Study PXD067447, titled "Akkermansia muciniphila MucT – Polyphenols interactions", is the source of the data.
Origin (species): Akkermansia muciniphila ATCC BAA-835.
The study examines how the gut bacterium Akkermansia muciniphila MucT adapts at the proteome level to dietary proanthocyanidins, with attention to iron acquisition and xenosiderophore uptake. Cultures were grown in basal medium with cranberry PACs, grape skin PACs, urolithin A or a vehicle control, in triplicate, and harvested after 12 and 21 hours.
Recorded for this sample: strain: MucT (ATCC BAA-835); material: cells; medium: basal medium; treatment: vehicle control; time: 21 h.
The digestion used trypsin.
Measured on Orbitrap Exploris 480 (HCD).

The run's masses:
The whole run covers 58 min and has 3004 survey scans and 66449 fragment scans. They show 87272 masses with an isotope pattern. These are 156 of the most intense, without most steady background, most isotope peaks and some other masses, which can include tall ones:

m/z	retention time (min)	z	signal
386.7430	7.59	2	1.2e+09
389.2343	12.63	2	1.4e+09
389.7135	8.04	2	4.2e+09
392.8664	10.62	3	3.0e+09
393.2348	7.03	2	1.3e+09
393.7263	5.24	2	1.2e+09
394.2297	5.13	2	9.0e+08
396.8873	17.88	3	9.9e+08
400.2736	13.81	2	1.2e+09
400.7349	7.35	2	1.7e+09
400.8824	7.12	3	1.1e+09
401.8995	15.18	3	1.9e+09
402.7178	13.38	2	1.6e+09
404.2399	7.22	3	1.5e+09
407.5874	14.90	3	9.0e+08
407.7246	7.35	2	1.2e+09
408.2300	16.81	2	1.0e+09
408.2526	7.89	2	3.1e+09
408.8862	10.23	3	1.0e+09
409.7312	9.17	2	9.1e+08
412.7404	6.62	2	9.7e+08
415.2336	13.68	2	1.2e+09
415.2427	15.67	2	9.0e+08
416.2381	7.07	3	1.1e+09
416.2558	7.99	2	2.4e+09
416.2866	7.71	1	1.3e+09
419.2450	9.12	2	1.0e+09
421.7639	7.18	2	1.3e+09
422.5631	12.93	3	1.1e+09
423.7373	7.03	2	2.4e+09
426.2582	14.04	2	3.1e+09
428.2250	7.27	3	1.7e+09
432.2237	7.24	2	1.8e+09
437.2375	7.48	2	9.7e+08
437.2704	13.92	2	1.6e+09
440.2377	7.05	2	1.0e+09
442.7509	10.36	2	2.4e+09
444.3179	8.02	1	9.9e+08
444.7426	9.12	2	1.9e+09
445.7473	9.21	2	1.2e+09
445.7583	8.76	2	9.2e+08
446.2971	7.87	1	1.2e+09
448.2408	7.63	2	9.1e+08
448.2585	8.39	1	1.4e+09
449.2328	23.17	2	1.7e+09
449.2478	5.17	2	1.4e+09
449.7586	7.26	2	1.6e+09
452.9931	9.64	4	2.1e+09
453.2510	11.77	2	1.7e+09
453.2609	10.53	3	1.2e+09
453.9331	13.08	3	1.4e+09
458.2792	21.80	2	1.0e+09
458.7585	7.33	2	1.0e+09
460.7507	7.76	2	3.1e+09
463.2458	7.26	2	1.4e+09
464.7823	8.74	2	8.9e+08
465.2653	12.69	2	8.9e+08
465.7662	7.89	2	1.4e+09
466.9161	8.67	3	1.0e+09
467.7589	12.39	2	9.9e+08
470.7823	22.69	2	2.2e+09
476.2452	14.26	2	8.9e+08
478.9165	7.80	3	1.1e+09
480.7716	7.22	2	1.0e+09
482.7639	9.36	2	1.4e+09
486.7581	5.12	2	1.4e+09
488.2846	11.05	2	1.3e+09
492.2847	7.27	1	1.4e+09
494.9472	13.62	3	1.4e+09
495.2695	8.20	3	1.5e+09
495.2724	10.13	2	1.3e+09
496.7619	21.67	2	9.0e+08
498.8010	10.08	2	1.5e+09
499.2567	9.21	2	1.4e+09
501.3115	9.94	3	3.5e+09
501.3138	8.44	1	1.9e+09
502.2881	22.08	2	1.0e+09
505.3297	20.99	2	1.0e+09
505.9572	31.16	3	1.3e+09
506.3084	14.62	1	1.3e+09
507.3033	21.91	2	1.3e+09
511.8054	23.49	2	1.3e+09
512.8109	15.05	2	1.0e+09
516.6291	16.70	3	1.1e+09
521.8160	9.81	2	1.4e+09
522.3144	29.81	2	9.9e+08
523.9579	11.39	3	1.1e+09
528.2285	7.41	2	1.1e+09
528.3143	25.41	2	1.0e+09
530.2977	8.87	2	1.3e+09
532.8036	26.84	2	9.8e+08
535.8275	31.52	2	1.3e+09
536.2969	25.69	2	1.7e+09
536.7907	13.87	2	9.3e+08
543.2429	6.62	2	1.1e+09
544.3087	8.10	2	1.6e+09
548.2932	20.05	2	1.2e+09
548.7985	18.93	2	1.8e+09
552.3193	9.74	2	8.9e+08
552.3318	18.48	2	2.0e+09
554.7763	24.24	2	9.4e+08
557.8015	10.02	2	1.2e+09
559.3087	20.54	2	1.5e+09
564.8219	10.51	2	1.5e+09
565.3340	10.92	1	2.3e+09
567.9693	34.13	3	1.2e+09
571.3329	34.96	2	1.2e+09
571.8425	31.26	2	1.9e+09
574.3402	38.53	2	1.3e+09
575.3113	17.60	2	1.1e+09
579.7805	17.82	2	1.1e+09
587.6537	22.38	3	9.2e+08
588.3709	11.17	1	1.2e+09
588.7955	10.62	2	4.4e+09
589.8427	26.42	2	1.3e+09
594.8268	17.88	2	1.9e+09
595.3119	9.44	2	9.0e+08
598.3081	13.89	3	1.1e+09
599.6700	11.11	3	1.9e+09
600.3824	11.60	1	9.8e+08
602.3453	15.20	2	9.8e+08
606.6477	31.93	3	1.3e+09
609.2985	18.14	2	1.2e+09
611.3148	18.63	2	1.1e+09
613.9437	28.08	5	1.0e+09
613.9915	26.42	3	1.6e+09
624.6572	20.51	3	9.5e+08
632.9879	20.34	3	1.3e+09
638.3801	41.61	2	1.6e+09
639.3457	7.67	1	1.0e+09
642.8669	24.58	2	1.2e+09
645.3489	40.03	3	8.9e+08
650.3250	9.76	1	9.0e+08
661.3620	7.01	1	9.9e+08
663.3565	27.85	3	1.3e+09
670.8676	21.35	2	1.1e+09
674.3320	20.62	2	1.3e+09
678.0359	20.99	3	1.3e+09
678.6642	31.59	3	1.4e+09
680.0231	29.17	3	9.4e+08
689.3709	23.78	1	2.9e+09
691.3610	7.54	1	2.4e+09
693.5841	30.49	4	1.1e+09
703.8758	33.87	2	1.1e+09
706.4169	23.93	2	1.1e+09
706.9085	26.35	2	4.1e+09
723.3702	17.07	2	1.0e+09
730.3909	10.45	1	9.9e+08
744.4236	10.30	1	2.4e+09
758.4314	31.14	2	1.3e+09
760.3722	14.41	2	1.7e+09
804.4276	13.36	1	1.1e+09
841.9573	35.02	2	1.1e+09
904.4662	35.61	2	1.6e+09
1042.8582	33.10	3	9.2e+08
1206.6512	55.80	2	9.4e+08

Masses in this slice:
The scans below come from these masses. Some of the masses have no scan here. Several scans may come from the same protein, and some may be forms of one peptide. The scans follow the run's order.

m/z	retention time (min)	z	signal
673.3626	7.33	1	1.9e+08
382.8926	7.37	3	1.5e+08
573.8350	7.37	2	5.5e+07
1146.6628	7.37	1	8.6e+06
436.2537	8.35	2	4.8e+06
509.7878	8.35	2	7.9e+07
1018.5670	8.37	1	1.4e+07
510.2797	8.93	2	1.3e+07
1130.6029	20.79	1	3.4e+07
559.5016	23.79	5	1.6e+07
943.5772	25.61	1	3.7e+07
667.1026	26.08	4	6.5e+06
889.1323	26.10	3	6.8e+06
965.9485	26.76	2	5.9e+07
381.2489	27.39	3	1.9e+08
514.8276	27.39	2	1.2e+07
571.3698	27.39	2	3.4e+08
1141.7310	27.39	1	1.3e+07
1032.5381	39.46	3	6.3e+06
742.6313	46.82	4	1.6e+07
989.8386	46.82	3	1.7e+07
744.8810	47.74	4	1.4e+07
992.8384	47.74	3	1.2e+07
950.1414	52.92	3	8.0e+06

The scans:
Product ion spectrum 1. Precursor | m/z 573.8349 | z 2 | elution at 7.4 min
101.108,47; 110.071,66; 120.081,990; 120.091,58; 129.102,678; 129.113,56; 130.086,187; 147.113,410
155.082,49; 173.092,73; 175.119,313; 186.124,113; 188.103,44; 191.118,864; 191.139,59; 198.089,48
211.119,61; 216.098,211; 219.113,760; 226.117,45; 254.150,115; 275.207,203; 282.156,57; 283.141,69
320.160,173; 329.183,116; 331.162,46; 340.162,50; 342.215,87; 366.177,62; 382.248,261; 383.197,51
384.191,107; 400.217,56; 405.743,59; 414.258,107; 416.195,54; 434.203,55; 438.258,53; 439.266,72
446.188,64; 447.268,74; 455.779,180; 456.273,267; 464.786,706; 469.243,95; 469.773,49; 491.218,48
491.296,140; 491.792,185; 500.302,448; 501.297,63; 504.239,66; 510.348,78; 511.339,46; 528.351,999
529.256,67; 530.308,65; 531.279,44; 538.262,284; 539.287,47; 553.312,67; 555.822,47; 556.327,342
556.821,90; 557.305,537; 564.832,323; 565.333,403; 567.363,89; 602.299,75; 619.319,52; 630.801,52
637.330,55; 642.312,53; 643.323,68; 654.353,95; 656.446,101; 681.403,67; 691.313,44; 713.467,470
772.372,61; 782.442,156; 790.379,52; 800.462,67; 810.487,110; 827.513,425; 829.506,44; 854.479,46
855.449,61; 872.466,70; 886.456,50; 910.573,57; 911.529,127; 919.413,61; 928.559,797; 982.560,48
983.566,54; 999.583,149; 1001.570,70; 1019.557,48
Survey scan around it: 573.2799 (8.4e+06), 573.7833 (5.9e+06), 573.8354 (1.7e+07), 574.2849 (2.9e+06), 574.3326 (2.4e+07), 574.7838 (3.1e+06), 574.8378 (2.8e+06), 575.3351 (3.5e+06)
Fragment assignments: 147.113 [y1]; 275.207 [y2]; 528.351 [y5]; 656.446 [y6]; 713.467 [y7]; 827.513 [y8]; 414.258 [y8²⁺]; 928.559 [y9]; 464.786 [y9²⁺]; 500.302 [y10²⁺]; 219.113 [b2]; 320.160 [b3]; 434.203 [b4]; 619.319 [b6]; 872.466 [b9]; 129.102 [y1-H2O]; 130.086 [y1-NH3]; 810.487 [y8-NH3]; 405.743 [y8-NH3²⁺]; 911.529 [y9-NH3]; 455.779 [y9-H2O²⁺]; 456.273 [y9-NH3²⁺]; 491.296 [y10-H2O²⁺]; 491.792 [y10-NH3²⁺]; 416.195 [b4-H2O]; 602.299 [b6-NH3]; 191.118 [a2]; 564.832 [parent-H2O²⁺]; 155.082 [int PG]; 173.092 [int AT]; 186.124 [int GK]; 188.103 [int TN-CO]; 198.089 [int TN-H2O]; 216.098 [int TN]; 254.150 [int PGV]; 382.248 [int KPGV]; 101.108 [imm. K]; 120.081 [imm. F]; 565.333 [parent-H2O²⁺ 13C]
Possible sequences: {"FATNGKPGVKK": 0.99}
From: Pyruvate flavodoxin/ferredoxin oxidoreductase domain protein (Amuc_0799, B2UQ98)

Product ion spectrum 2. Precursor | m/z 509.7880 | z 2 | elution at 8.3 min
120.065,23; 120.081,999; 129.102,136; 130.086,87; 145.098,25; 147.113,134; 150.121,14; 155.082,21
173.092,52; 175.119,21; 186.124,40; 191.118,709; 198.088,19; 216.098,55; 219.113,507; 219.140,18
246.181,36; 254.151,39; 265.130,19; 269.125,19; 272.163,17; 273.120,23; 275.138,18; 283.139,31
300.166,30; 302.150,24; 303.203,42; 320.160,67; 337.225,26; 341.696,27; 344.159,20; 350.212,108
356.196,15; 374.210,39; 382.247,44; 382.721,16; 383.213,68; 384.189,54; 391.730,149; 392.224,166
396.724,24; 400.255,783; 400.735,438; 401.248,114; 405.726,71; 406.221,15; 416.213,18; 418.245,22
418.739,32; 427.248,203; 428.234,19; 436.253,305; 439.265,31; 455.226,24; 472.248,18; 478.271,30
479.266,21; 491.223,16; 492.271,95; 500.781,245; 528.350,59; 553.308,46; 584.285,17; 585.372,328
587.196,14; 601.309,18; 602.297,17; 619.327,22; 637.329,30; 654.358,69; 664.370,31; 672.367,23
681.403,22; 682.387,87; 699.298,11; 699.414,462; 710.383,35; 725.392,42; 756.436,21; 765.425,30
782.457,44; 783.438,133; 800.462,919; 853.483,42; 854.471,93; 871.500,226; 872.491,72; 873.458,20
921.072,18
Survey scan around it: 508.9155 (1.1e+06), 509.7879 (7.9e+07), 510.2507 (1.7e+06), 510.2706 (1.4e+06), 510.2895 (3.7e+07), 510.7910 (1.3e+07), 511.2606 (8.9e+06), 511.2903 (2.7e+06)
Against scan 1, this peptide measures about 128.09 Da lighter. Recurring here: that scan's b2, b3 and y1. Moved by the same mass: scan 1's b6 to 491.223 (b5 here), y5 to 400.255 (y4 here), y6 to 528.350 (y5 here), y7 to 585.372 (y6 here), y8 to 699.414 (y7 here).
Fragment assignments: 147.113 [y1]; 246.181 [y2]; 303.203 [y3]; 400.255 [y4]; 528.350 [y5]; 585.372 [y6]; 699.414 [y7]; 350.212 [y7²⁺]; 800.462 [y8]; 400.735 [y8²⁺]; 871.500 [y9]; 436.253 [y9²⁺]; 219.113 [b2]; 320.160 [b3]; 491.223 [b5]; 129.102 [y1-H2O]; 130.086 [y1-NH3]; 382.247 [y4-H2O]; 682.387 [y7-NH3]; 341.696 [y7-NH3²⁺]; 782.457 [y8-H2O]; 783.438 [y8-NH3]; 391.730 [y8-H2O²⁺]; 392.224 [y8-NH3²⁺]; 853.483 [y9-H2O]; 854.471 [y9-NH3]; 427.248 [y9-H2O²⁺]; 302.150 [b3-H2O]; 601.309 [b6-H2O]; 602.297 [b6-NH3]; 191.118 [a2]; 500.781 [parent-H2O²⁺]; 145.098 [int AT-CO]; 155.082 [int PG]; 173.092 [int AT]; 186.124 [int GK]; 198.088 [int TN-H2O]; 216.098 [int TN]; 254.151 [int PGV]; 273.120 [int TNG]; 300.166 [int NGK]; 344.159 [int ATNG]; 120.081 [imm. F]
Possible sequences: {"FATNGKPGVK": 0.99}
From: Pyruvate flavodoxin/ferredoxin oxidoreductase domain protein (Amuc_0799, B2UQ98)

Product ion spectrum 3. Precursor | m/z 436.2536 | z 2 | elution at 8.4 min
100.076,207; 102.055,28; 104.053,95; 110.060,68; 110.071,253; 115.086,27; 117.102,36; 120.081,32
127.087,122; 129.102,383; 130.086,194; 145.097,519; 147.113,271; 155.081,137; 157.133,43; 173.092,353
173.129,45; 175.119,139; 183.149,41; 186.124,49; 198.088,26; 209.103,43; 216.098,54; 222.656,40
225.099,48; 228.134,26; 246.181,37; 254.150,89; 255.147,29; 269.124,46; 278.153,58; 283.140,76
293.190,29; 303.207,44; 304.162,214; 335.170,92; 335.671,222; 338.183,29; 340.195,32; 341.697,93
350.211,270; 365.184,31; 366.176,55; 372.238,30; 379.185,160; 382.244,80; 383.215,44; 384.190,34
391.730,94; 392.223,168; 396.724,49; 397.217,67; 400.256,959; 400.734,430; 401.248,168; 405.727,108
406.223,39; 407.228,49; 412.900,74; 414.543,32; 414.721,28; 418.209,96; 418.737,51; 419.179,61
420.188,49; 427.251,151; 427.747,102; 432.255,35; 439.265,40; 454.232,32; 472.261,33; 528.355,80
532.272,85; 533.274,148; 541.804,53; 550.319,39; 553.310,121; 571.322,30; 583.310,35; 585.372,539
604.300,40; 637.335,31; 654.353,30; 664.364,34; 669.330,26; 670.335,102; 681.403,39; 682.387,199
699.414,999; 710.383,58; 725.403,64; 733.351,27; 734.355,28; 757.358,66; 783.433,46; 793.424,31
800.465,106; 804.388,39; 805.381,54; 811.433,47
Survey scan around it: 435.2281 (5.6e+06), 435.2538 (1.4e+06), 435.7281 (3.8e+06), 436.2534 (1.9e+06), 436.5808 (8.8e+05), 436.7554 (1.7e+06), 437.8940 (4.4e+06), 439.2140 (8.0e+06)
Relative to scan 2, the neutral mass is about 147.07 Da lighter. The two peak together, so the shorter may have broken off the longer in the ion source. Shared peaks include scan 2's y2, y4, y5, y6, y7, y7²⁺, y8 and y8²⁺. Moved by the same mass: that scan's b3 to 173.092 (b2 here).
Fragment assignments: 147.113 [y1]; 246.181 [y2]; 400.256 [y4]; 528.355 [y5]; 585.372 [y6]; 293.190 [y6²⁺]; 699.414 [y7]; 350.211 [y7²⁺]; 800.465 [y8]; 400.734 [y8²⁺]; 173.092 [b2]; 129.102 [y1-H2O]; 130.086 [y1-NH3]; 382.244 [y4-H2O]; 682.387 [y7-NH3]; 341.697 [y7-NH3²⁺]; 783.433 [y8-NH3]; 391.730 [y8-H2O²⁺]; 392.223 [y8-NH3²⁺]; 155.081 [b2-H2O]; 269.124 [b3-H2O]; 145.097 [a2]; 427.251 [parent-H2O²⁺]; 186.124 [int GK]; 198.088 [int TN-H2O]; 216.098 [int TN]; 254.150 [int PGV]; 397.217 [int NGKP]
Possible sequences: {"ATNGKPGVK": 0.99}
From: Pyruvate flavodoxin/ferredoxin oxidoreductase domain protein (Amuc_0799, B2UQ98)

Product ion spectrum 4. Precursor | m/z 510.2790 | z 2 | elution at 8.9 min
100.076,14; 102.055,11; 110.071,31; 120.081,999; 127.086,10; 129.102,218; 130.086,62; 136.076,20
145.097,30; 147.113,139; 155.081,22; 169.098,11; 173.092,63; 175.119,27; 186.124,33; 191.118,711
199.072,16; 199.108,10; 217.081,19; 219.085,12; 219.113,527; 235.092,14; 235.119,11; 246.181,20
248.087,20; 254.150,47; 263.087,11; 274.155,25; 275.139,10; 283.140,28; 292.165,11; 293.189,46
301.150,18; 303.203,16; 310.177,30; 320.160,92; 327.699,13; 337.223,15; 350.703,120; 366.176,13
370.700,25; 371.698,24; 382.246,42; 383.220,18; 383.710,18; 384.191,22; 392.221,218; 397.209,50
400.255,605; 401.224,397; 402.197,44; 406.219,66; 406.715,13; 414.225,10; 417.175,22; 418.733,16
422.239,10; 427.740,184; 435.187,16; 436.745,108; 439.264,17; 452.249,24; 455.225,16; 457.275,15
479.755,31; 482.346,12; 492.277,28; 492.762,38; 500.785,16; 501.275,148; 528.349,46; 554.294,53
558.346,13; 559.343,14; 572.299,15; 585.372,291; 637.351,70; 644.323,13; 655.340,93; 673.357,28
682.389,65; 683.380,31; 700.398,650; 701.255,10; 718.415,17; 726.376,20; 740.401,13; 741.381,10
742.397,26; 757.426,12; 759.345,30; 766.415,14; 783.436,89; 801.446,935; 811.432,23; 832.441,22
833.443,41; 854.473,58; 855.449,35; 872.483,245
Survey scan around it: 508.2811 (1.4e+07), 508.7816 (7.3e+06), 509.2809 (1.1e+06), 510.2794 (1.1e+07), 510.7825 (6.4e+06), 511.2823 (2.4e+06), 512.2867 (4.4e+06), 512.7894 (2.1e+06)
Against scan 2, this peptide measures about 0.98 Da heavier. The peaks in common include that scan's b2, b3, y1, y2, y3, y4, y5 and y6. Shifted by that mass, divided by the ion's charge: scan 2's y7 to 700.398, y7²⁺ to 350.703, y8 to 801.446, y8²⁺ to 401.224, y9 to 872.483.
Fragment assignments: 147.113 [y1]; 246.181 [y2]; 303.203 [y3]; 400.255 [y4]; 528.349 [y5]; 585.372 [y6]; 293.189 [y6²⁺]; 700.398 [y7]; 350.703 [y7²⁺]; 801.446 [y8]; 401.224 [y8²⁺]; 872.483 [y9]; 436.745 [y9²⁺]; 219.113 [b2]; 320.160 [b3]; 435.187 [b4]; 129.102 [y1-H2O]; 130.086 [y1-NH3]; 382.246 [y4-H2O]; 783.436 [y8-H2O]; 392.221 [y8-H2O²⁺]; 854.473 [y9-H2O]; 427.740 [y9-H2O²⁺]; 417.175 [b4-H2O]; 191.118 [a2]; 292.165 [a3]; 501.275 [parent-H2O²⁺]; 127.086 [int PG-CO]; 145.097 [int AT-CO]; 155.081 [int PG]; 173.092 [int AT]; 186.124 [int GK]; 199.072 [int TN(+0.98)-H2O]; 217.081 [int TN(+0.98)]; 254.150 [int PGV]; 301.150 [int N(+0.98)GK]; 402.197 [int TN(+0.98)GK]; 120.081 [imm. F]
Possible sequences: {"FATN(+0.98)GKPGVK": 0.99}
From: Pyruvate flavodoxin/ferredoxin oxidoreductase domain protein (Amuc_0799, B2UQ98)

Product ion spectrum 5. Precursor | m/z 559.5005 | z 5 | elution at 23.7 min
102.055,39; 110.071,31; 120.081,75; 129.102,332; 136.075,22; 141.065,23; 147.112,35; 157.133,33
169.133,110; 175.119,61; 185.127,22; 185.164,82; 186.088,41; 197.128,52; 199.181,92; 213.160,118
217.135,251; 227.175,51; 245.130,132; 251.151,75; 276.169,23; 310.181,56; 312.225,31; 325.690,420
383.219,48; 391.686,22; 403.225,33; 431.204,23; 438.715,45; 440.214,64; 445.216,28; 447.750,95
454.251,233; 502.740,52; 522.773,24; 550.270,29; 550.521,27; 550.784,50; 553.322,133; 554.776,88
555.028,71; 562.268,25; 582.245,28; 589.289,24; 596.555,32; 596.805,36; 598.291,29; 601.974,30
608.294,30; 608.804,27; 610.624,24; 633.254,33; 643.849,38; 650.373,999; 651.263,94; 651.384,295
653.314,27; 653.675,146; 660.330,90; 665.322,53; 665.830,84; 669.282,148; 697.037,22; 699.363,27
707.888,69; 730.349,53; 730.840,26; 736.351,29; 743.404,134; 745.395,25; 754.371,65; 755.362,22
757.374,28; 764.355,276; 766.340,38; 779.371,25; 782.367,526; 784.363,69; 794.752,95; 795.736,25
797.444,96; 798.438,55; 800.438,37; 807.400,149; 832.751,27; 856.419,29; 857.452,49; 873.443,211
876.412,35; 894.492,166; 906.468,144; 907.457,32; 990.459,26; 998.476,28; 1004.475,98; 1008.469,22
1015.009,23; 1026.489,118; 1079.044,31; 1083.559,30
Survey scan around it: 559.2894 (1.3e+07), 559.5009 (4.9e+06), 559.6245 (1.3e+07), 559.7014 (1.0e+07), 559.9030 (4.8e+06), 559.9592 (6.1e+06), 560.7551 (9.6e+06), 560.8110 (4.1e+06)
Fragment assignments: 147.112 [y1]; 643.849 [y10²⁺]; 707.888 [y11²⁺]; 743.404 [y12²⁺]; 857.452 [y14²⁺]; 1015.009 [y17²⁺]; 1079.044 [y18²⁺]; 794.752 [y20³⁺]; 832.751 [y21³⁺]; 856.419 [y22³⁺]; 227.175 [b2]; 598.291 [b11²⁺]; 129.102 [y1-H2O]; 699.363 [y11-NH3²⁺]; 589.289 [b11-H2O²⁺]; 745.395 [b14-H2O²⁺]; 199.181 [a2]; 102.055 [imm. E]
Possible sequences: {"ILANPQKDEADIAQQRENIEELKK": 0.90}
From: Pyruvate flavodoxin/ferredoxin oxidoreductase domain protein (Amuc_0799, B2UQ98)
Likely interfering peptide: LHDESSLPFPVAAHR (3+), giving 175.119 [y1]; 251.151 [b2]; 454.251 [y4]; 582.245 [b5]; 650.373 [y6]; 669.282 [b6]; 782.367 [b7]; 894.492 [y8]; 1026.489 [b9]

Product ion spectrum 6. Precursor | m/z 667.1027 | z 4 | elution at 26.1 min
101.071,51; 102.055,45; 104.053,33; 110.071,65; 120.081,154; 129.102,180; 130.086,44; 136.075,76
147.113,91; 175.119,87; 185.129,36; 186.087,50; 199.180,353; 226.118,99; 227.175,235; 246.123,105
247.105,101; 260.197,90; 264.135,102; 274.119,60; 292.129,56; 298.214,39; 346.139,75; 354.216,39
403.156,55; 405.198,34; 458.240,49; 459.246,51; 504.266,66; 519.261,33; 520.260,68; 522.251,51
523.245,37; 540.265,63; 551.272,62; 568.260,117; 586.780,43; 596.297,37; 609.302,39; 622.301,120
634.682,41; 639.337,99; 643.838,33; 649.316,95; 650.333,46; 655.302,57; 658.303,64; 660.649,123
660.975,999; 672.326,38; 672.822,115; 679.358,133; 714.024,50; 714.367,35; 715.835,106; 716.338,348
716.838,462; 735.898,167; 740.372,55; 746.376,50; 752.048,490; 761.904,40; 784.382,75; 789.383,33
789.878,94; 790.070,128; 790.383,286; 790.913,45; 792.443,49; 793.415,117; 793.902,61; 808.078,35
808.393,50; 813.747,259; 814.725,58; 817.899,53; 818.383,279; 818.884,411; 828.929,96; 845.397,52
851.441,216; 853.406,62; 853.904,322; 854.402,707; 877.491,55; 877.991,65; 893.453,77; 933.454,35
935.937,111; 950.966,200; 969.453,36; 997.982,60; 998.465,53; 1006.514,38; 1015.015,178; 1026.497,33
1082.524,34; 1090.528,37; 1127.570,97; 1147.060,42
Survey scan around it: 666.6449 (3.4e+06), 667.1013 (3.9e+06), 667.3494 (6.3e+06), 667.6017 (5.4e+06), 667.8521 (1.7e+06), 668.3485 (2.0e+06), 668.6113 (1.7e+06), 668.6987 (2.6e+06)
Compared with scan 5, the neutral mass is about 128.08 Da lighter. Recurring here: scan 5's b2 and y1. Shifted by that mass, divided by the ion's charge: that scan's y11²⁺ to 643.838 (y10²⁺ here), y12²⁺ to 679.358 (y11²⁺ here), y14²⁺ to 793.415 (y13²⁺ here), y17²⁺ to 950.966 (y16²⁺ here), y18²⁺ to 1015.015 (y17²⁺ here).
Fragment assignments: 147.113 [y1]; 260.197 [y2]; 643.838 [y10²⁺]; 679.358 [y11²⁺]; 735.898 [y12²⁺]; 793.415 [y13²⁺]; 828.929 [y14²⁺]; 893.453 [y15²⁺]; 950.966 [y16²⁺]; 1015.015 [y17²⁺]; 1127.570 [y19²⁺]; 752.048 [y19³⁺]; 790.070 [y20³⁺]; 813.747 [y21³⁺]; 851.441 [y22³⁺]; 227.175 [b2]; 298.214 [b3]; 129.102 [y1-H2O]; 130.086 [y1-NH3]; 199.180 [a2]; 354.216 [int PQK]; 101.071 [imm. Q]; 102.055 [imm. E]
Possible sequences: {"ILANPQKDEADIAQQRENIEELK": 0.99}
From: Pyruvate flavodoxin/ferredoxin oxidoreductase domain protein (Amuc_0799, B2UQ98)

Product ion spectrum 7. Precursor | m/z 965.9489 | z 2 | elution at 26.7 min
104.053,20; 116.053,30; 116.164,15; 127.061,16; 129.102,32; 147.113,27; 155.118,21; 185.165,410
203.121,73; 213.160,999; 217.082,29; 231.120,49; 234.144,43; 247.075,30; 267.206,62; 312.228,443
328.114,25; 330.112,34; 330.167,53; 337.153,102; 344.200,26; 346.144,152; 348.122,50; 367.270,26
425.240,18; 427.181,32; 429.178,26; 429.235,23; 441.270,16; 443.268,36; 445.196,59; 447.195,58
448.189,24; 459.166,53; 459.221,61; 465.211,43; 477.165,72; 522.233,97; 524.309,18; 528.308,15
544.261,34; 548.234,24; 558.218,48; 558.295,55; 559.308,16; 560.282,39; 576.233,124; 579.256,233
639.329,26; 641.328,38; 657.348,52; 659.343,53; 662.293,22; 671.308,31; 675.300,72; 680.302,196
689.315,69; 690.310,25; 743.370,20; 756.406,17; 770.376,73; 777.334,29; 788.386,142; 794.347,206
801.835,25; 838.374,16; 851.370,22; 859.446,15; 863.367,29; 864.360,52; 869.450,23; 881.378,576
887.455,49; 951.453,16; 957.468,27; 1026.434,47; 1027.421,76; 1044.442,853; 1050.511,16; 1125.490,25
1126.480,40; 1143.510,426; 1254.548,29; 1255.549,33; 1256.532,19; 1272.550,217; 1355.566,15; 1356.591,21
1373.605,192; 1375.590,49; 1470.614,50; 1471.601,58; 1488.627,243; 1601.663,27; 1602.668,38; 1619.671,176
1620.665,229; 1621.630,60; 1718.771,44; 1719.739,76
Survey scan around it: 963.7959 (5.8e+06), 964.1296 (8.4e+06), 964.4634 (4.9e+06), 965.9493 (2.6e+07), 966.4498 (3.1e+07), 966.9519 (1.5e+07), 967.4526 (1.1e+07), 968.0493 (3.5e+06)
Fragment assignments: 147.113 [y1]; 234.144 [y2]; 337.153 [y3]; 465.211 [y4]; 522.233 [y5]; 579.256 [y6]; 680.302 [y7]; 794.347 [y8]; 881.378 [y9]; 1044.442 [y10]; 1143.510 [y11]; 1272.550 [y12]; 1373.605 [y13]; 1488.627 [y14]; 1619.671 [y15]; 213.160 [b2]; 312.228 [b3]; 443.268 [b4]; 558.295 [b5]; 659.343 [b6]; 788.386 [b7]; 887.455 [b8]; 1050.511 [b9]; 129.102 [y1-H2O]; 448.189 [y4-NH3]; 662.293 [y7-H2O]; 863.367 [y9-H2O]; 1026.434 [y10-H2O]; 1027.421 [y10-NH3]; 1125.490 [y11-H2O]; 1126.480 [y11-NH3]; 1254.548 [y12-H2O]; 1470.614 [y14-H2O]; 1471.601 [y14-NH3]; 1601.663 [y15-H2O]; 641.328 [b6-H2O]; 770.376 [b7-H2O]; 869.450 [b8-H2O]; 185.165 [a2]; 217.082 [int DT]; 247.075 [int MD]; 330.112 [int MDT-H2O]; 330.167 [int TEV]; 344.200 [int LVM]; 346.144 [int VMD]; 348.122 [int MDT]; 445.196 [int DTEV]; 477.165 [int MDTE]; 104.053 [imm. M]; 1255.549 [y12-H2O 13C]; 1602.668 [y15-H2O 13C]; 1620.665 [y15 13C]
Possible sequences: {"VLVMDTEVYSNTGGQCSK": 0.99}
From: Pyruvate flavodoxin/ferredoxin oxidoreductase domain protein (Amuc_0799, B2UQ98)

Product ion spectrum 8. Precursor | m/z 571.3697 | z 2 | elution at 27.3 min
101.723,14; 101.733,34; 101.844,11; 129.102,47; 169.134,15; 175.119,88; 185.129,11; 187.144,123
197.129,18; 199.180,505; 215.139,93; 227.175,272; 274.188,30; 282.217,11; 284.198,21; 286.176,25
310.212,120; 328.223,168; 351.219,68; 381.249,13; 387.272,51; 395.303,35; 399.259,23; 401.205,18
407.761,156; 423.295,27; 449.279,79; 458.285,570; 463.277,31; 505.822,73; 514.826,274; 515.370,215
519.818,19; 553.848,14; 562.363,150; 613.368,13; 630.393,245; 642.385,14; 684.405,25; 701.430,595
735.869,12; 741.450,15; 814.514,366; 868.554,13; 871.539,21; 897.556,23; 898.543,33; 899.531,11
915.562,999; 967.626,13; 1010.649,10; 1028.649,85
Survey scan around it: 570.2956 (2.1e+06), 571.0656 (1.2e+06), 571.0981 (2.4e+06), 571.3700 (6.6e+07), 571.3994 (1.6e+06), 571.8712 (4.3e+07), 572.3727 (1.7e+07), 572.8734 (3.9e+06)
Fragment assignments: 175.119 [y1]; 274.188 [y2]; 387.272 [y3]; 515.370 [y4]; 630.393 [y5]; 701.430 [y6]; 351.219 [y6²⁺]; 814.514 [y7]; 407.761 [y7²⁺]; 915.562 [y8]; 458.285 [y8²⁺]; 1028.649 [y9]; 514.826 [y9²⁺]; 227.175 [b2]; 328.223 [b3]; 868.554 [b8]; 967.626 [b9]; 613.368 [y5-NH3]; 684.405 [y6-NH3]; 897.556 [y8-H2O]; 898.543 [y8-NH3]; 449.279 [y8-H2O²⁺]; 505.822 [y9-H2O²⁺]; 310.212 [b3-H2O]; 423.295 [b4-H2O]; 199.180 [a2]; 562.363 [parent-H2O²⁺]; 185.129 [int LA]; 187.144 [int LT-CO]; 197.129 [int LT-H2O]; 215.139 [int LT]; 286.176 [int TLA]; 399.259 [int LTLA]; 401.205 [int TLAD]
Possible sequences: {"LLTLADKLVR": 0.99}
From: Pyruvate flavodoxin/ferredoxin oxidoreductase domain protein (Amuc_0799, B2UQ98)

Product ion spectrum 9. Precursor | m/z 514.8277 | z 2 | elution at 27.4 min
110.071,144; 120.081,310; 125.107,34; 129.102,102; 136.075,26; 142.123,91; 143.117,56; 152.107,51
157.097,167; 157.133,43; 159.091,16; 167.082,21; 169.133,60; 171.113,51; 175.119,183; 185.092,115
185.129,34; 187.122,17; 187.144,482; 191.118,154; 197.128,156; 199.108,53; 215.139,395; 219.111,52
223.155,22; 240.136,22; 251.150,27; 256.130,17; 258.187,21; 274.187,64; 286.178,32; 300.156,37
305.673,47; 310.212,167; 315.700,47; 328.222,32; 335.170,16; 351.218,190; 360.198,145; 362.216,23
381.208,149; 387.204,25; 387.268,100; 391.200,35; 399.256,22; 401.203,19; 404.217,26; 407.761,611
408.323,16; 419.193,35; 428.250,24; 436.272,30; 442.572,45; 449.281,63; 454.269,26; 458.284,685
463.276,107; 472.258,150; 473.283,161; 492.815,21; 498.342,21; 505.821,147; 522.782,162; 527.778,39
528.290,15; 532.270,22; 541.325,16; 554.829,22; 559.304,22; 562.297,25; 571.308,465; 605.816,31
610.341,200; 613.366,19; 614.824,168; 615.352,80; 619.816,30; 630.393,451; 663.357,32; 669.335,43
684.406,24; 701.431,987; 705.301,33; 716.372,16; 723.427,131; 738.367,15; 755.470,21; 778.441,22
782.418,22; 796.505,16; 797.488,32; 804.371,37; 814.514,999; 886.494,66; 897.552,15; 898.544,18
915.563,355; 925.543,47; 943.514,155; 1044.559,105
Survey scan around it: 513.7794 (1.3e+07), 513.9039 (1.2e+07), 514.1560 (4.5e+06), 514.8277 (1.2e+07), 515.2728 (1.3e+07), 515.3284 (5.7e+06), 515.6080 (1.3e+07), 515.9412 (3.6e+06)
Relative to scan 8, this peptide measures about 113.08 Da lighter. The two peak together, so the shorter may have broken off the longer in the ion source. Shared peaks include that scan's y3, y5, y6, y6²⁺, y7, y7²⁺, y8 and y8²⁺. Shifted by that mass: scan 8's b3 to 215.139 (b2 here), b8 to 755.470 (b7 here).
Fragment assignments: 175.119 [y1]; 274.187 [y2]; 387.268 [y3]; 258.187 [y4²⁺]; 630.393 [y5]; 315.700 [y5²⁺]; 701.431 [y6]; 351.218 [y6²⁺]; 814.514 [y7]; 407.761 [y7²⁺]; 915.563 [y8]; 458.284 [y8²⁺]; 215.139 [b2]; 328.222 [b3]; 399.256 [b4]; 755.470 [b7]; 498.342 [y4-NH3]; 613.366 [y5-NH3]; 684.406 [y6-NH3]; 796.505 [y7-H2O]; 797.488 [y7-NH3]; 897.552 [y8-H2O]; 449.281 [y8-H2O²⁺]; 197.128 [b2-H2O]; 310.212 [b3-H2O]; 187.144 [a2]; 505.821 [parent-H2O²⁺]; 157.133 [int LA-CO]; 185.129 [int LA]; 286.178 [int TLA]; 300.156 [int LAD]; 401.203 [int TLAD]; 428.250 [int LADK]
Possible sequences: {"LTLADKLVR": 0.99}
From: Pyruvate flavodoxin/ferredoxin oxidoreductase domain protein (Amuc_0799, B2UQ98)

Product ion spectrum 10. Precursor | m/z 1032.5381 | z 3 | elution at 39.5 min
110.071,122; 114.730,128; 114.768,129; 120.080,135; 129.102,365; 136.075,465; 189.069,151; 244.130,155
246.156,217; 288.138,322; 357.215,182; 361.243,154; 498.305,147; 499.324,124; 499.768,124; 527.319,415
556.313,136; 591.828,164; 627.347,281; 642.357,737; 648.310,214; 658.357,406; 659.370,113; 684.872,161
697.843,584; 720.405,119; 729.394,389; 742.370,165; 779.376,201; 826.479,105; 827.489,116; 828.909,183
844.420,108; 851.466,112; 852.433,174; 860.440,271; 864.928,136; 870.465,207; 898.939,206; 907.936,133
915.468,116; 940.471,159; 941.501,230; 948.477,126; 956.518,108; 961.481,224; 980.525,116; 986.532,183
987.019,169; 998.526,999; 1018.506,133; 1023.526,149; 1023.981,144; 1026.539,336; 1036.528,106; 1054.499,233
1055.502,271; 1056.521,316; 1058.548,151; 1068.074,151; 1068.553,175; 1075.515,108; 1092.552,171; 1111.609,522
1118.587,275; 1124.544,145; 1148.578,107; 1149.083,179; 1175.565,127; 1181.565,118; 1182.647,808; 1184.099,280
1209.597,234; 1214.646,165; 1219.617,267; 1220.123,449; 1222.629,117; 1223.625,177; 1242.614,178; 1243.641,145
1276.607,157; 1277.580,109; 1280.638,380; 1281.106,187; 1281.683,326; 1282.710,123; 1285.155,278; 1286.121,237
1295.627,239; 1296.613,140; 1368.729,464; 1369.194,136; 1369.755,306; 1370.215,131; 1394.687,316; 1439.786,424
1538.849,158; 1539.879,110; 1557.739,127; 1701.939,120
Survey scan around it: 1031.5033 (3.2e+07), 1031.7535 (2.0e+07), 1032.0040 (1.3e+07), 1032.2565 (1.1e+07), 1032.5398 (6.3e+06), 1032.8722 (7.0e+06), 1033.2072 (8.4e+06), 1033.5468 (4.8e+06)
Fragment assignments: 361.243 [y3]; 498.305 [y4]; 627.347 [y5]; 742.370 [y6]; 870.465 [y7]; 941.501 [y8]; 998.526 [y9]; 499.768 [y9²⁺]; 1111.609 [y10]; 556.313 [y10²⁺]; 1182.647 [y11]; 591.828 [y11²⁺]; 1368.729 [y13]; 684.872 [y13²⁺]; 1439.786 [y14]; 720.405 [y14²⁺]; 1538.849 [y15]; 1701.939 [y16]; 851.466 [y16²⁺]; 986.532 [y19²⁺]; 1068.074 [y20²⁺]; 1118.587 [y21²⁺]; 1184.099 [y22²⁺]; 1219.617 [y23²⁺]; 1285.155 [y24²⁺]; 1370.215 [y26²⁺]; 244.130 [b2]; 357.215 [b3]; 527.319 [b5]; 658.357 [b6]; 729.394 [b7]; 860.440 [b8]; 961.481 [b9]; 1124.544 [b10]; 1181.565 [b11]; 1295.627 [b12]; 648.310 [b12²⁺]; 1394.687 [b13]; 697.843 [b13²⁺]; 1557.739 [b14]; 779.376 [b14²⁺]; 828.909 [b15²⁺]; 907.936 [b17²⁺]; 129.102 [y1-H2O]; 980.525 [y9-H2O]; 1276.607 [y24-NH3²⁺]; 1277.580 [b12-H2O]; 898.939 [b17-H2O²⁺]; 948.477 [b18-H2O²⁺]; 499.324 [a5]; 1026.539 [parent-H2O³⁺]; 110.071 [imm. H]; 136.075 [imm. Y]; 1220.123 [y23²⁺ 13C]
Possible sequences: {"KDLGLMAMTYGNVYVASVALGAKDEHTLK": 0.99}
From: Pyruvate flavodoxin/ferredoxin oxidoreductase domain protein (Amuc_0799, B2UQ98)

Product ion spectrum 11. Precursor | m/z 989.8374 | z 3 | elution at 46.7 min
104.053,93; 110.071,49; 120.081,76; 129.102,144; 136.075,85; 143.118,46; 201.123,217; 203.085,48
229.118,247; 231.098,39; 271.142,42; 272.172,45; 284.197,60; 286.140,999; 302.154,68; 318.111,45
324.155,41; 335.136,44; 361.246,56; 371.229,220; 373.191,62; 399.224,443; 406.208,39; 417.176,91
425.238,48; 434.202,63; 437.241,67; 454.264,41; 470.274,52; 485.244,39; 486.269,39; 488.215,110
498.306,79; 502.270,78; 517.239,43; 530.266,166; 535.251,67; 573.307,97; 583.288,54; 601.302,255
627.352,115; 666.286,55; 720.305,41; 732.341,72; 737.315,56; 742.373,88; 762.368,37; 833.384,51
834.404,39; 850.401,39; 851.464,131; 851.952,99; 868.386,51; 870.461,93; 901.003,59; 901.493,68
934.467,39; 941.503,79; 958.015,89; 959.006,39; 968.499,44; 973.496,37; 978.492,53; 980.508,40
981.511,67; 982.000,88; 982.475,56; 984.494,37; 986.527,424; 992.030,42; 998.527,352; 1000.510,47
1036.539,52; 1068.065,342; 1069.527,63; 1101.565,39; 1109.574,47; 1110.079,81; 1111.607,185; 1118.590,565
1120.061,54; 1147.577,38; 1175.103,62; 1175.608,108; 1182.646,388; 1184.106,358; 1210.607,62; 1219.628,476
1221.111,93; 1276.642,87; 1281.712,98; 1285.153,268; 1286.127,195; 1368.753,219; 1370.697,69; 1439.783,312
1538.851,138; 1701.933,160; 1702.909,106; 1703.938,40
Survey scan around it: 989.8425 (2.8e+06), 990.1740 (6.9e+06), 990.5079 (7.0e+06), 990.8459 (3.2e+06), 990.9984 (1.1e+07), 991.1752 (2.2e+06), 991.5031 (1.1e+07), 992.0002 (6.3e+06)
Relative to scan 10, the neutral mass is about 128.10 Da lighter. Recurring here: that scan's y16, y16²⁺, y19²⁺, y20²⁺, y21²⁺, y22²⁺, y23²⁺ and y24²⁺. Shifted by that mass: scan 10's b3 to 229.118 (b2 here), b5 to 399.224 (b4 here), b6 to 530.266 (b5 here), b7 to 601.302 (b6 here), b8 to 732.341 (b7 here).
Fragment assignments: 361.246 [y3]; 498.306 [y4]; 627.352 [y5]; 742.373 [y6]; 870.461 [y7]; 941.503 [y8]; 998.527 [y9]; 1111.607 [y10]; 1182.646 [y11]; 1281.712 [y12]; 1368.753 [y13]; 1439.783 [y14]; 1538.851 [y15]; 1701.933 [y16]; 851.464 [y16²⁺]; 901.003 [y17²⁺]; 958.015 [y18²⁺]; 986.527 [y19²⁺]; 1068.065 [y20²⁺]; 1118.590 [y21²⁺]; 1184.106 [y22²⁺]; 1219.628 [y23²⁺]; 1285.153 [y24²⁺]; 229.118 [b2]; 286.140 [b3]; 399.224 [b4]; 530.266 [b5]; 601.302 [b6]; 732.341 [b7]; 833.384 [b8]; 129.102 [y1-H2O]; 980.508 [y9-H2O]; 981.511 [y9-NH3]; 1109.574 [y21-H2O²⁺]; 1110.079 [y21-NH3²⁺]; 1175.103 [y22-H2O²⁺]; 1175.608 [y22-NH3²⁺]; 1210.607 [y23-H2O²⁺]; 1276.642 [y24-NH3²⁺]; 583.288 [b6-H2O]; 201.123 [a2]; 371.229 [a4]; 502.270 [a5]; 573.307 [a6]; 203.085 [int MA]; 271.142 [int GNV]; 284.197 [int LGL]; 302.154 [int GLM]; 335.136 [int YGN]; 373.191 [int GLMA]; 434.202 [int YGNV]; 104.053 [imm. M]; 110.071 [imm. H]; 136.075 [imm. Y]
Possible sequences: {"DLGLMAMTYGNVYVASVALGAKDEHTLK": 0.99}
From: Pyruvate flavodoxin/ferredoxin oxidoreductase domain protein (Amuc_0799, B2UQ98)

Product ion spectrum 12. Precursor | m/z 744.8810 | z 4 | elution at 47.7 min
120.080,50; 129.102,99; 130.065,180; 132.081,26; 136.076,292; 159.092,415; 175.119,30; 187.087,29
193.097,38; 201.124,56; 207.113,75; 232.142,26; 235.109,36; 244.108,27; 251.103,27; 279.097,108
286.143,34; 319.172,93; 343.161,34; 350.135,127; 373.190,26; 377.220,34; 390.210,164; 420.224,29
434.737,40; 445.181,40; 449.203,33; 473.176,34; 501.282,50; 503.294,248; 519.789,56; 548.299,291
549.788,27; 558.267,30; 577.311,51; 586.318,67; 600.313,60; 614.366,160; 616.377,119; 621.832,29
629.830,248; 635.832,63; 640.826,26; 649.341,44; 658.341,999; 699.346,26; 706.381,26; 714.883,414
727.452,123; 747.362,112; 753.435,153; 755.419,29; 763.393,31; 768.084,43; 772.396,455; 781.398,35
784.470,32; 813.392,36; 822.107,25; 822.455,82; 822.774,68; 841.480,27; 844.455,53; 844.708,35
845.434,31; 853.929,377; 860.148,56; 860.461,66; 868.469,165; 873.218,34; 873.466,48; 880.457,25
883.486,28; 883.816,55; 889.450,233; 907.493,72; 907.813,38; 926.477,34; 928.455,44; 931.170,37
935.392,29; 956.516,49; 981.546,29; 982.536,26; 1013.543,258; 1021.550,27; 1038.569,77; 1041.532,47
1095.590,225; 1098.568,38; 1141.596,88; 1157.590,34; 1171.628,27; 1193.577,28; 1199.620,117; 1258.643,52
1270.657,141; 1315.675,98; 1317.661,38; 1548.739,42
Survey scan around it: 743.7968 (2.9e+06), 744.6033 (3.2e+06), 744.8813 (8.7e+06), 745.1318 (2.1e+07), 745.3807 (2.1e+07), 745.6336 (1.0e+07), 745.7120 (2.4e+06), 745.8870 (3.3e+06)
Fragment assignments: 175.119 [y1]; 232.142 [y2]; 319.172 [y3]; 390.210 [y4]; 503.294 [y5]; 616.377 [y6]; 753.435 [y7]; 377.220 [y7²⁺]; 868.469 [y8]; 434.737 [y8²⁺]; 981.546 [y9]; 1038.569 [y10]; 519.789 [y10²⁺]; 1095.590 [y11]; 548.299 [y11²⁺]; 1258.643 [y12]; 629.830 [y12²⁺]; 420.224 [y12³⁺]; 1315.675 [y13]; 658.341 [y13²⁺]; 714.883 [y14²⁺]; 772.396 [y15²⁺]; 853.929 [y16²⁺]; 889.450 [y17²⁺]; 501.282 [b4]; 614.366 [b5]; 727.452 [b6]; 784.470 [b7]; 956.516 [b9]; 1013.543 [b10]; 1199.620 [b11]; 600.313 [b11²⁺]; 1270.657 [b12]; 635.832 [b12²⁺]; 1548.739 [b14]; 1021.550 [y10-NH3]; 649.341 [y13-H2O²⁺]; 763.393 [y15-H2O²⁺]; 1171.628 [a11]; 207.113 [int AY-CO]; 235.109 [int AY]; 244.108 [int GW]; 251.103 [int YD-CO]; 279.097 [int YD]; 343.161 [int LGGD]; 350.135 [int AYD]; 449.203 [int YDIG]; 136.076 [imm. Y]; 159.092 [imm. W]
Possible sequences: {"KSVWILGGDGWAYDIGYGGLDHILASGR": 0.99}
From: Pyruvate flavodoxin/ferredoxin oxidoreductase domain protein (Amuc_0799, B2UQ98)
Likely interfering peptide: RPADGGNIFLGFEIPFAGPCR (3+), giving 747.362 [y7]; 781.398 [b8]; 1098.568 [b11]; 1193.577 [y11]

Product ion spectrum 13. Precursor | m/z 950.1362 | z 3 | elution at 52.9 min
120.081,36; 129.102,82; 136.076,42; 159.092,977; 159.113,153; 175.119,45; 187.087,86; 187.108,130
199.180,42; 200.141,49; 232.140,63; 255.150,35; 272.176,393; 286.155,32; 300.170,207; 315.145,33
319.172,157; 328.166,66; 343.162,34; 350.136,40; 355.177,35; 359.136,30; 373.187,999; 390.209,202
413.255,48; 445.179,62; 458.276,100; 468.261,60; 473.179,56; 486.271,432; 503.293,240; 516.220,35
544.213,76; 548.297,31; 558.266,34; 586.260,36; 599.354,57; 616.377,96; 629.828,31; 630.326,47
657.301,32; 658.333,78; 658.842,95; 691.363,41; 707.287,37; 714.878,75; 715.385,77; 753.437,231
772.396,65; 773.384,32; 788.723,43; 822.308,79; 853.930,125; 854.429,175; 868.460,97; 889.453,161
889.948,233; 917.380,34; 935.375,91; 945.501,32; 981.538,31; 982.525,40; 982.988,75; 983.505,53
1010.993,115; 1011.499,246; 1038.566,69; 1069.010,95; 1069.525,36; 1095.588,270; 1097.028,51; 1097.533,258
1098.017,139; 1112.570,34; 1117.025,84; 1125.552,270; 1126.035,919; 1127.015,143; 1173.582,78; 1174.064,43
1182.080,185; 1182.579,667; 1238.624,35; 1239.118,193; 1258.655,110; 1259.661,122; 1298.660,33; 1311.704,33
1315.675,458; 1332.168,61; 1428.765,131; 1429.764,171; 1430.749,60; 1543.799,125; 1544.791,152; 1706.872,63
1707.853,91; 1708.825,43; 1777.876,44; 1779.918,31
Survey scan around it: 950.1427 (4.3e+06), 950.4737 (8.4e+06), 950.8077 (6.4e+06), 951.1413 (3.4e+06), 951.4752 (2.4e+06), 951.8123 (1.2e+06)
Against scan 12, the neutral mass is about 128.11 Da lighter. Shared peaks include scan 12's y12, y12²⁺, y13, y13²⁺, y14²⁺, y15²⁺, y16²⁺ and y17²⁺. Shifted by that mass: that scan's b6 to 599.354 (b5 here).
Fragment assignments: 175.119 [y1]; 232.140 [y2]; 319.172 [y3]; 390.209 [y4]; 503.293 [y5]; 616.377 [y6]; 753.437 [y7]; 868.460 [y8]; 981.538 [y9]; 1038.566 [y10]; 1095.588 [y11]; 548.297 [y11²⁺]; 1258.655 [y12]; 629.828 [y12²⁺]; 1315.675 [y13]; 658.333 [y13²⁺]; 1428.765 [y14]; 714.878 [y14²⁺]; 1543.799 [y15]; 772.396 [y15²⁺]; 1706.872 [y16]; 853.930 [y16²⁺]; 1777.876 [y17]; 889.453 [y17²⁺]; 1010.993 [y19²⁺]; 1097.028 [y21²⁺]; 1125.552 [y22²⁺]; 1182.080 [y23²⁺]; 1238.624 [y24²⁺]; 187.108 [b2]; 373.187 [b3]; 486.271 [b4]; 599.354 [b5]; 1117.025 [b21²⁺]; 1173.582 [b22²⁺]; 1298.660 [y13-NH3]; 355.177 [b3-H2O]; 468.261 [b4-H2O]; 159.113 [a2]; 458.276 [a4]; 272.176 [int WI-CO]; 286.155 [int VW]; 300.170 [int WI]; 315.145 [int GWA]; 343.162 [int LGGD]; 350.136 [int AYD]; 359.136 [int DGW]; 413.255 [int WIL]; 136.076 [imm. Y]; 159.092 [imm. W]; 630.326 [y12²⁺ 13C]; 715.385 [y14²⁺ 13C]; 854.429 [y16²⁺ 13C]; 889.948 [y17²⁺ 13C]; 1011.499 [y19²⁺ 13C]; 1259.661 [y12 13C]; 1429.764 [y14 13C]; 1544.791 [y15 13C]
Possible sequences: {"SVWILGGDGWAYDIGYGGLDHILASGR": 0.90}
From: Pyruvate flavodoxin/ferredoxin oxidoreductase domain protein (Amuc_0799, B2UQ98)

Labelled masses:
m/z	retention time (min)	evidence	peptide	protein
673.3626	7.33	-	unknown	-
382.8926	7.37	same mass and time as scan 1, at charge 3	FATNGKPGVKK	Pyruvate flavodoxin/ferredoxin oxidoreductase domain protein (B2UQ98)
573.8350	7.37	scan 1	FATNGKPGVKK	Pyruvate flavodoxin/ferredoxin oxidoreductase domain protein (B2UQ98)
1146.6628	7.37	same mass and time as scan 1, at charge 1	FATNGKPGVKK	Pyruvate flavodoxin/ferredoxin oxidoreductase domain protein (B2UQ98)
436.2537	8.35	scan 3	ATNGKPGVK	Pyruvate flavodoxin/ferredoxin oxidoreductase domain protein (B2UQ98)
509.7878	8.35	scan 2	FATNGKPGVK	Pyruvate flavodoxin/ferredoxin oxidoreductase domain protein (B2UQ98)
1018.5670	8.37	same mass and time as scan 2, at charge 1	FATNGKPGVK	Pyruvate flavodoxin/ferredoxin oxidoreductase domain protein (B2UQ98)
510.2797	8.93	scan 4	FATN(+0.98)GKPGVK	Pyruvate flavodoxin/ferredoxin oxidoreductase domain protein (B2UQ98)
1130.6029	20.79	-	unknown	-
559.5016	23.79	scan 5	ILANPQKDEADIAQQRENIEELKK	Pyruvate flavodoxin/ferredoxin oxidoreductase domain protein (B2UQ98)
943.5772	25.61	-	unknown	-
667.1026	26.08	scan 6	ILANPQKDEADIAQQRENIEELK	Pyruvate flavodoxin/ferredoxin oxidoreductase domain protein (B2UQ98)
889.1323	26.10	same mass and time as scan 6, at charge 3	ILANPQKDEADIAQQRENIEELK	Pyruvate flavodoxin/ferredoxin oxidoreductase domain protein (B2UQ98)
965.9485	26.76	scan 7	VLVMDTEVYSNTGGQCSK	Pyruvate flavodoxin/ferredoxin oxidoreductase domain protein (B2UQ98)
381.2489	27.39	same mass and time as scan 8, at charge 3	LLTLADKLVR	Pyruvate flavodoxin/ferredoxin oxidoreductase domain protein (B2UQ98)
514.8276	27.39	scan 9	LTLADKLVR	Pyruvate flavodoxin/ferredoxin oxidoreductase domain protein (B2UQ98)
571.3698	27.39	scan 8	LLTLADKLVR	Pyruvate flavodoxin/ferredoxin oxidoreductase domain protein (B2UQ98)
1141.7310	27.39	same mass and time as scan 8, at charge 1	LLTLADKLVR	Pyruvate flavodoxin/ferredoxin oxidoreductase domain protein (B2UQ98)
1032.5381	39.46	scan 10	KDLGLMAMTYGNVYVASVALGAKDEHTLK	Pyruvate flavodoxin/ferredoxin oxidoreductase domain protein (B2UQ98)
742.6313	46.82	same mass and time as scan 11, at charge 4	DLGLMAMTYGNVYVASVALGAKDEHTLK	Pyruvate flavodoxin/ferredoxin oxidoreductase domain protein (B2UQ98)
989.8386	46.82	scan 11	DLGLMAMTYGNVYVASVALGAKDEHTLK	Pyruvate flavodoxin/ferredoxin oxidoreductase domain protein (B2UQ98)
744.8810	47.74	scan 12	KSVWILGGDGWAYDIGYGGLDHILASGR	Pyruvate flavodoxin/ferredoxin oxidoreductase domain protein (B2UQ98)
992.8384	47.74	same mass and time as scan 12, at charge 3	KSVWILGGDGWAYDIGYGGLDHILASGR	Pyruvate flavodoxin/ferredoxin oxidoreductase domain protein (B2UQ98)
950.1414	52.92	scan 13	SVWILGGDGWAYDIGYGGLDHILASGR	Pyruvate flavodoxin/ferredoxin oxidoreductase domain protein (B2UQ98)

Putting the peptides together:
- Scans 1, 2, 3, 4, 5, 6, 7, 8, 9, 10, 11, 12 and 13: 12 peptides of Pyruvate flavodoxin/ferredoxin oxidoreductase domain protein (Amuc_0799, B2UQ98). These scans cover residues 929-952, 963-1000, 1004-1021 and 1031-1069 of its 1192 residues.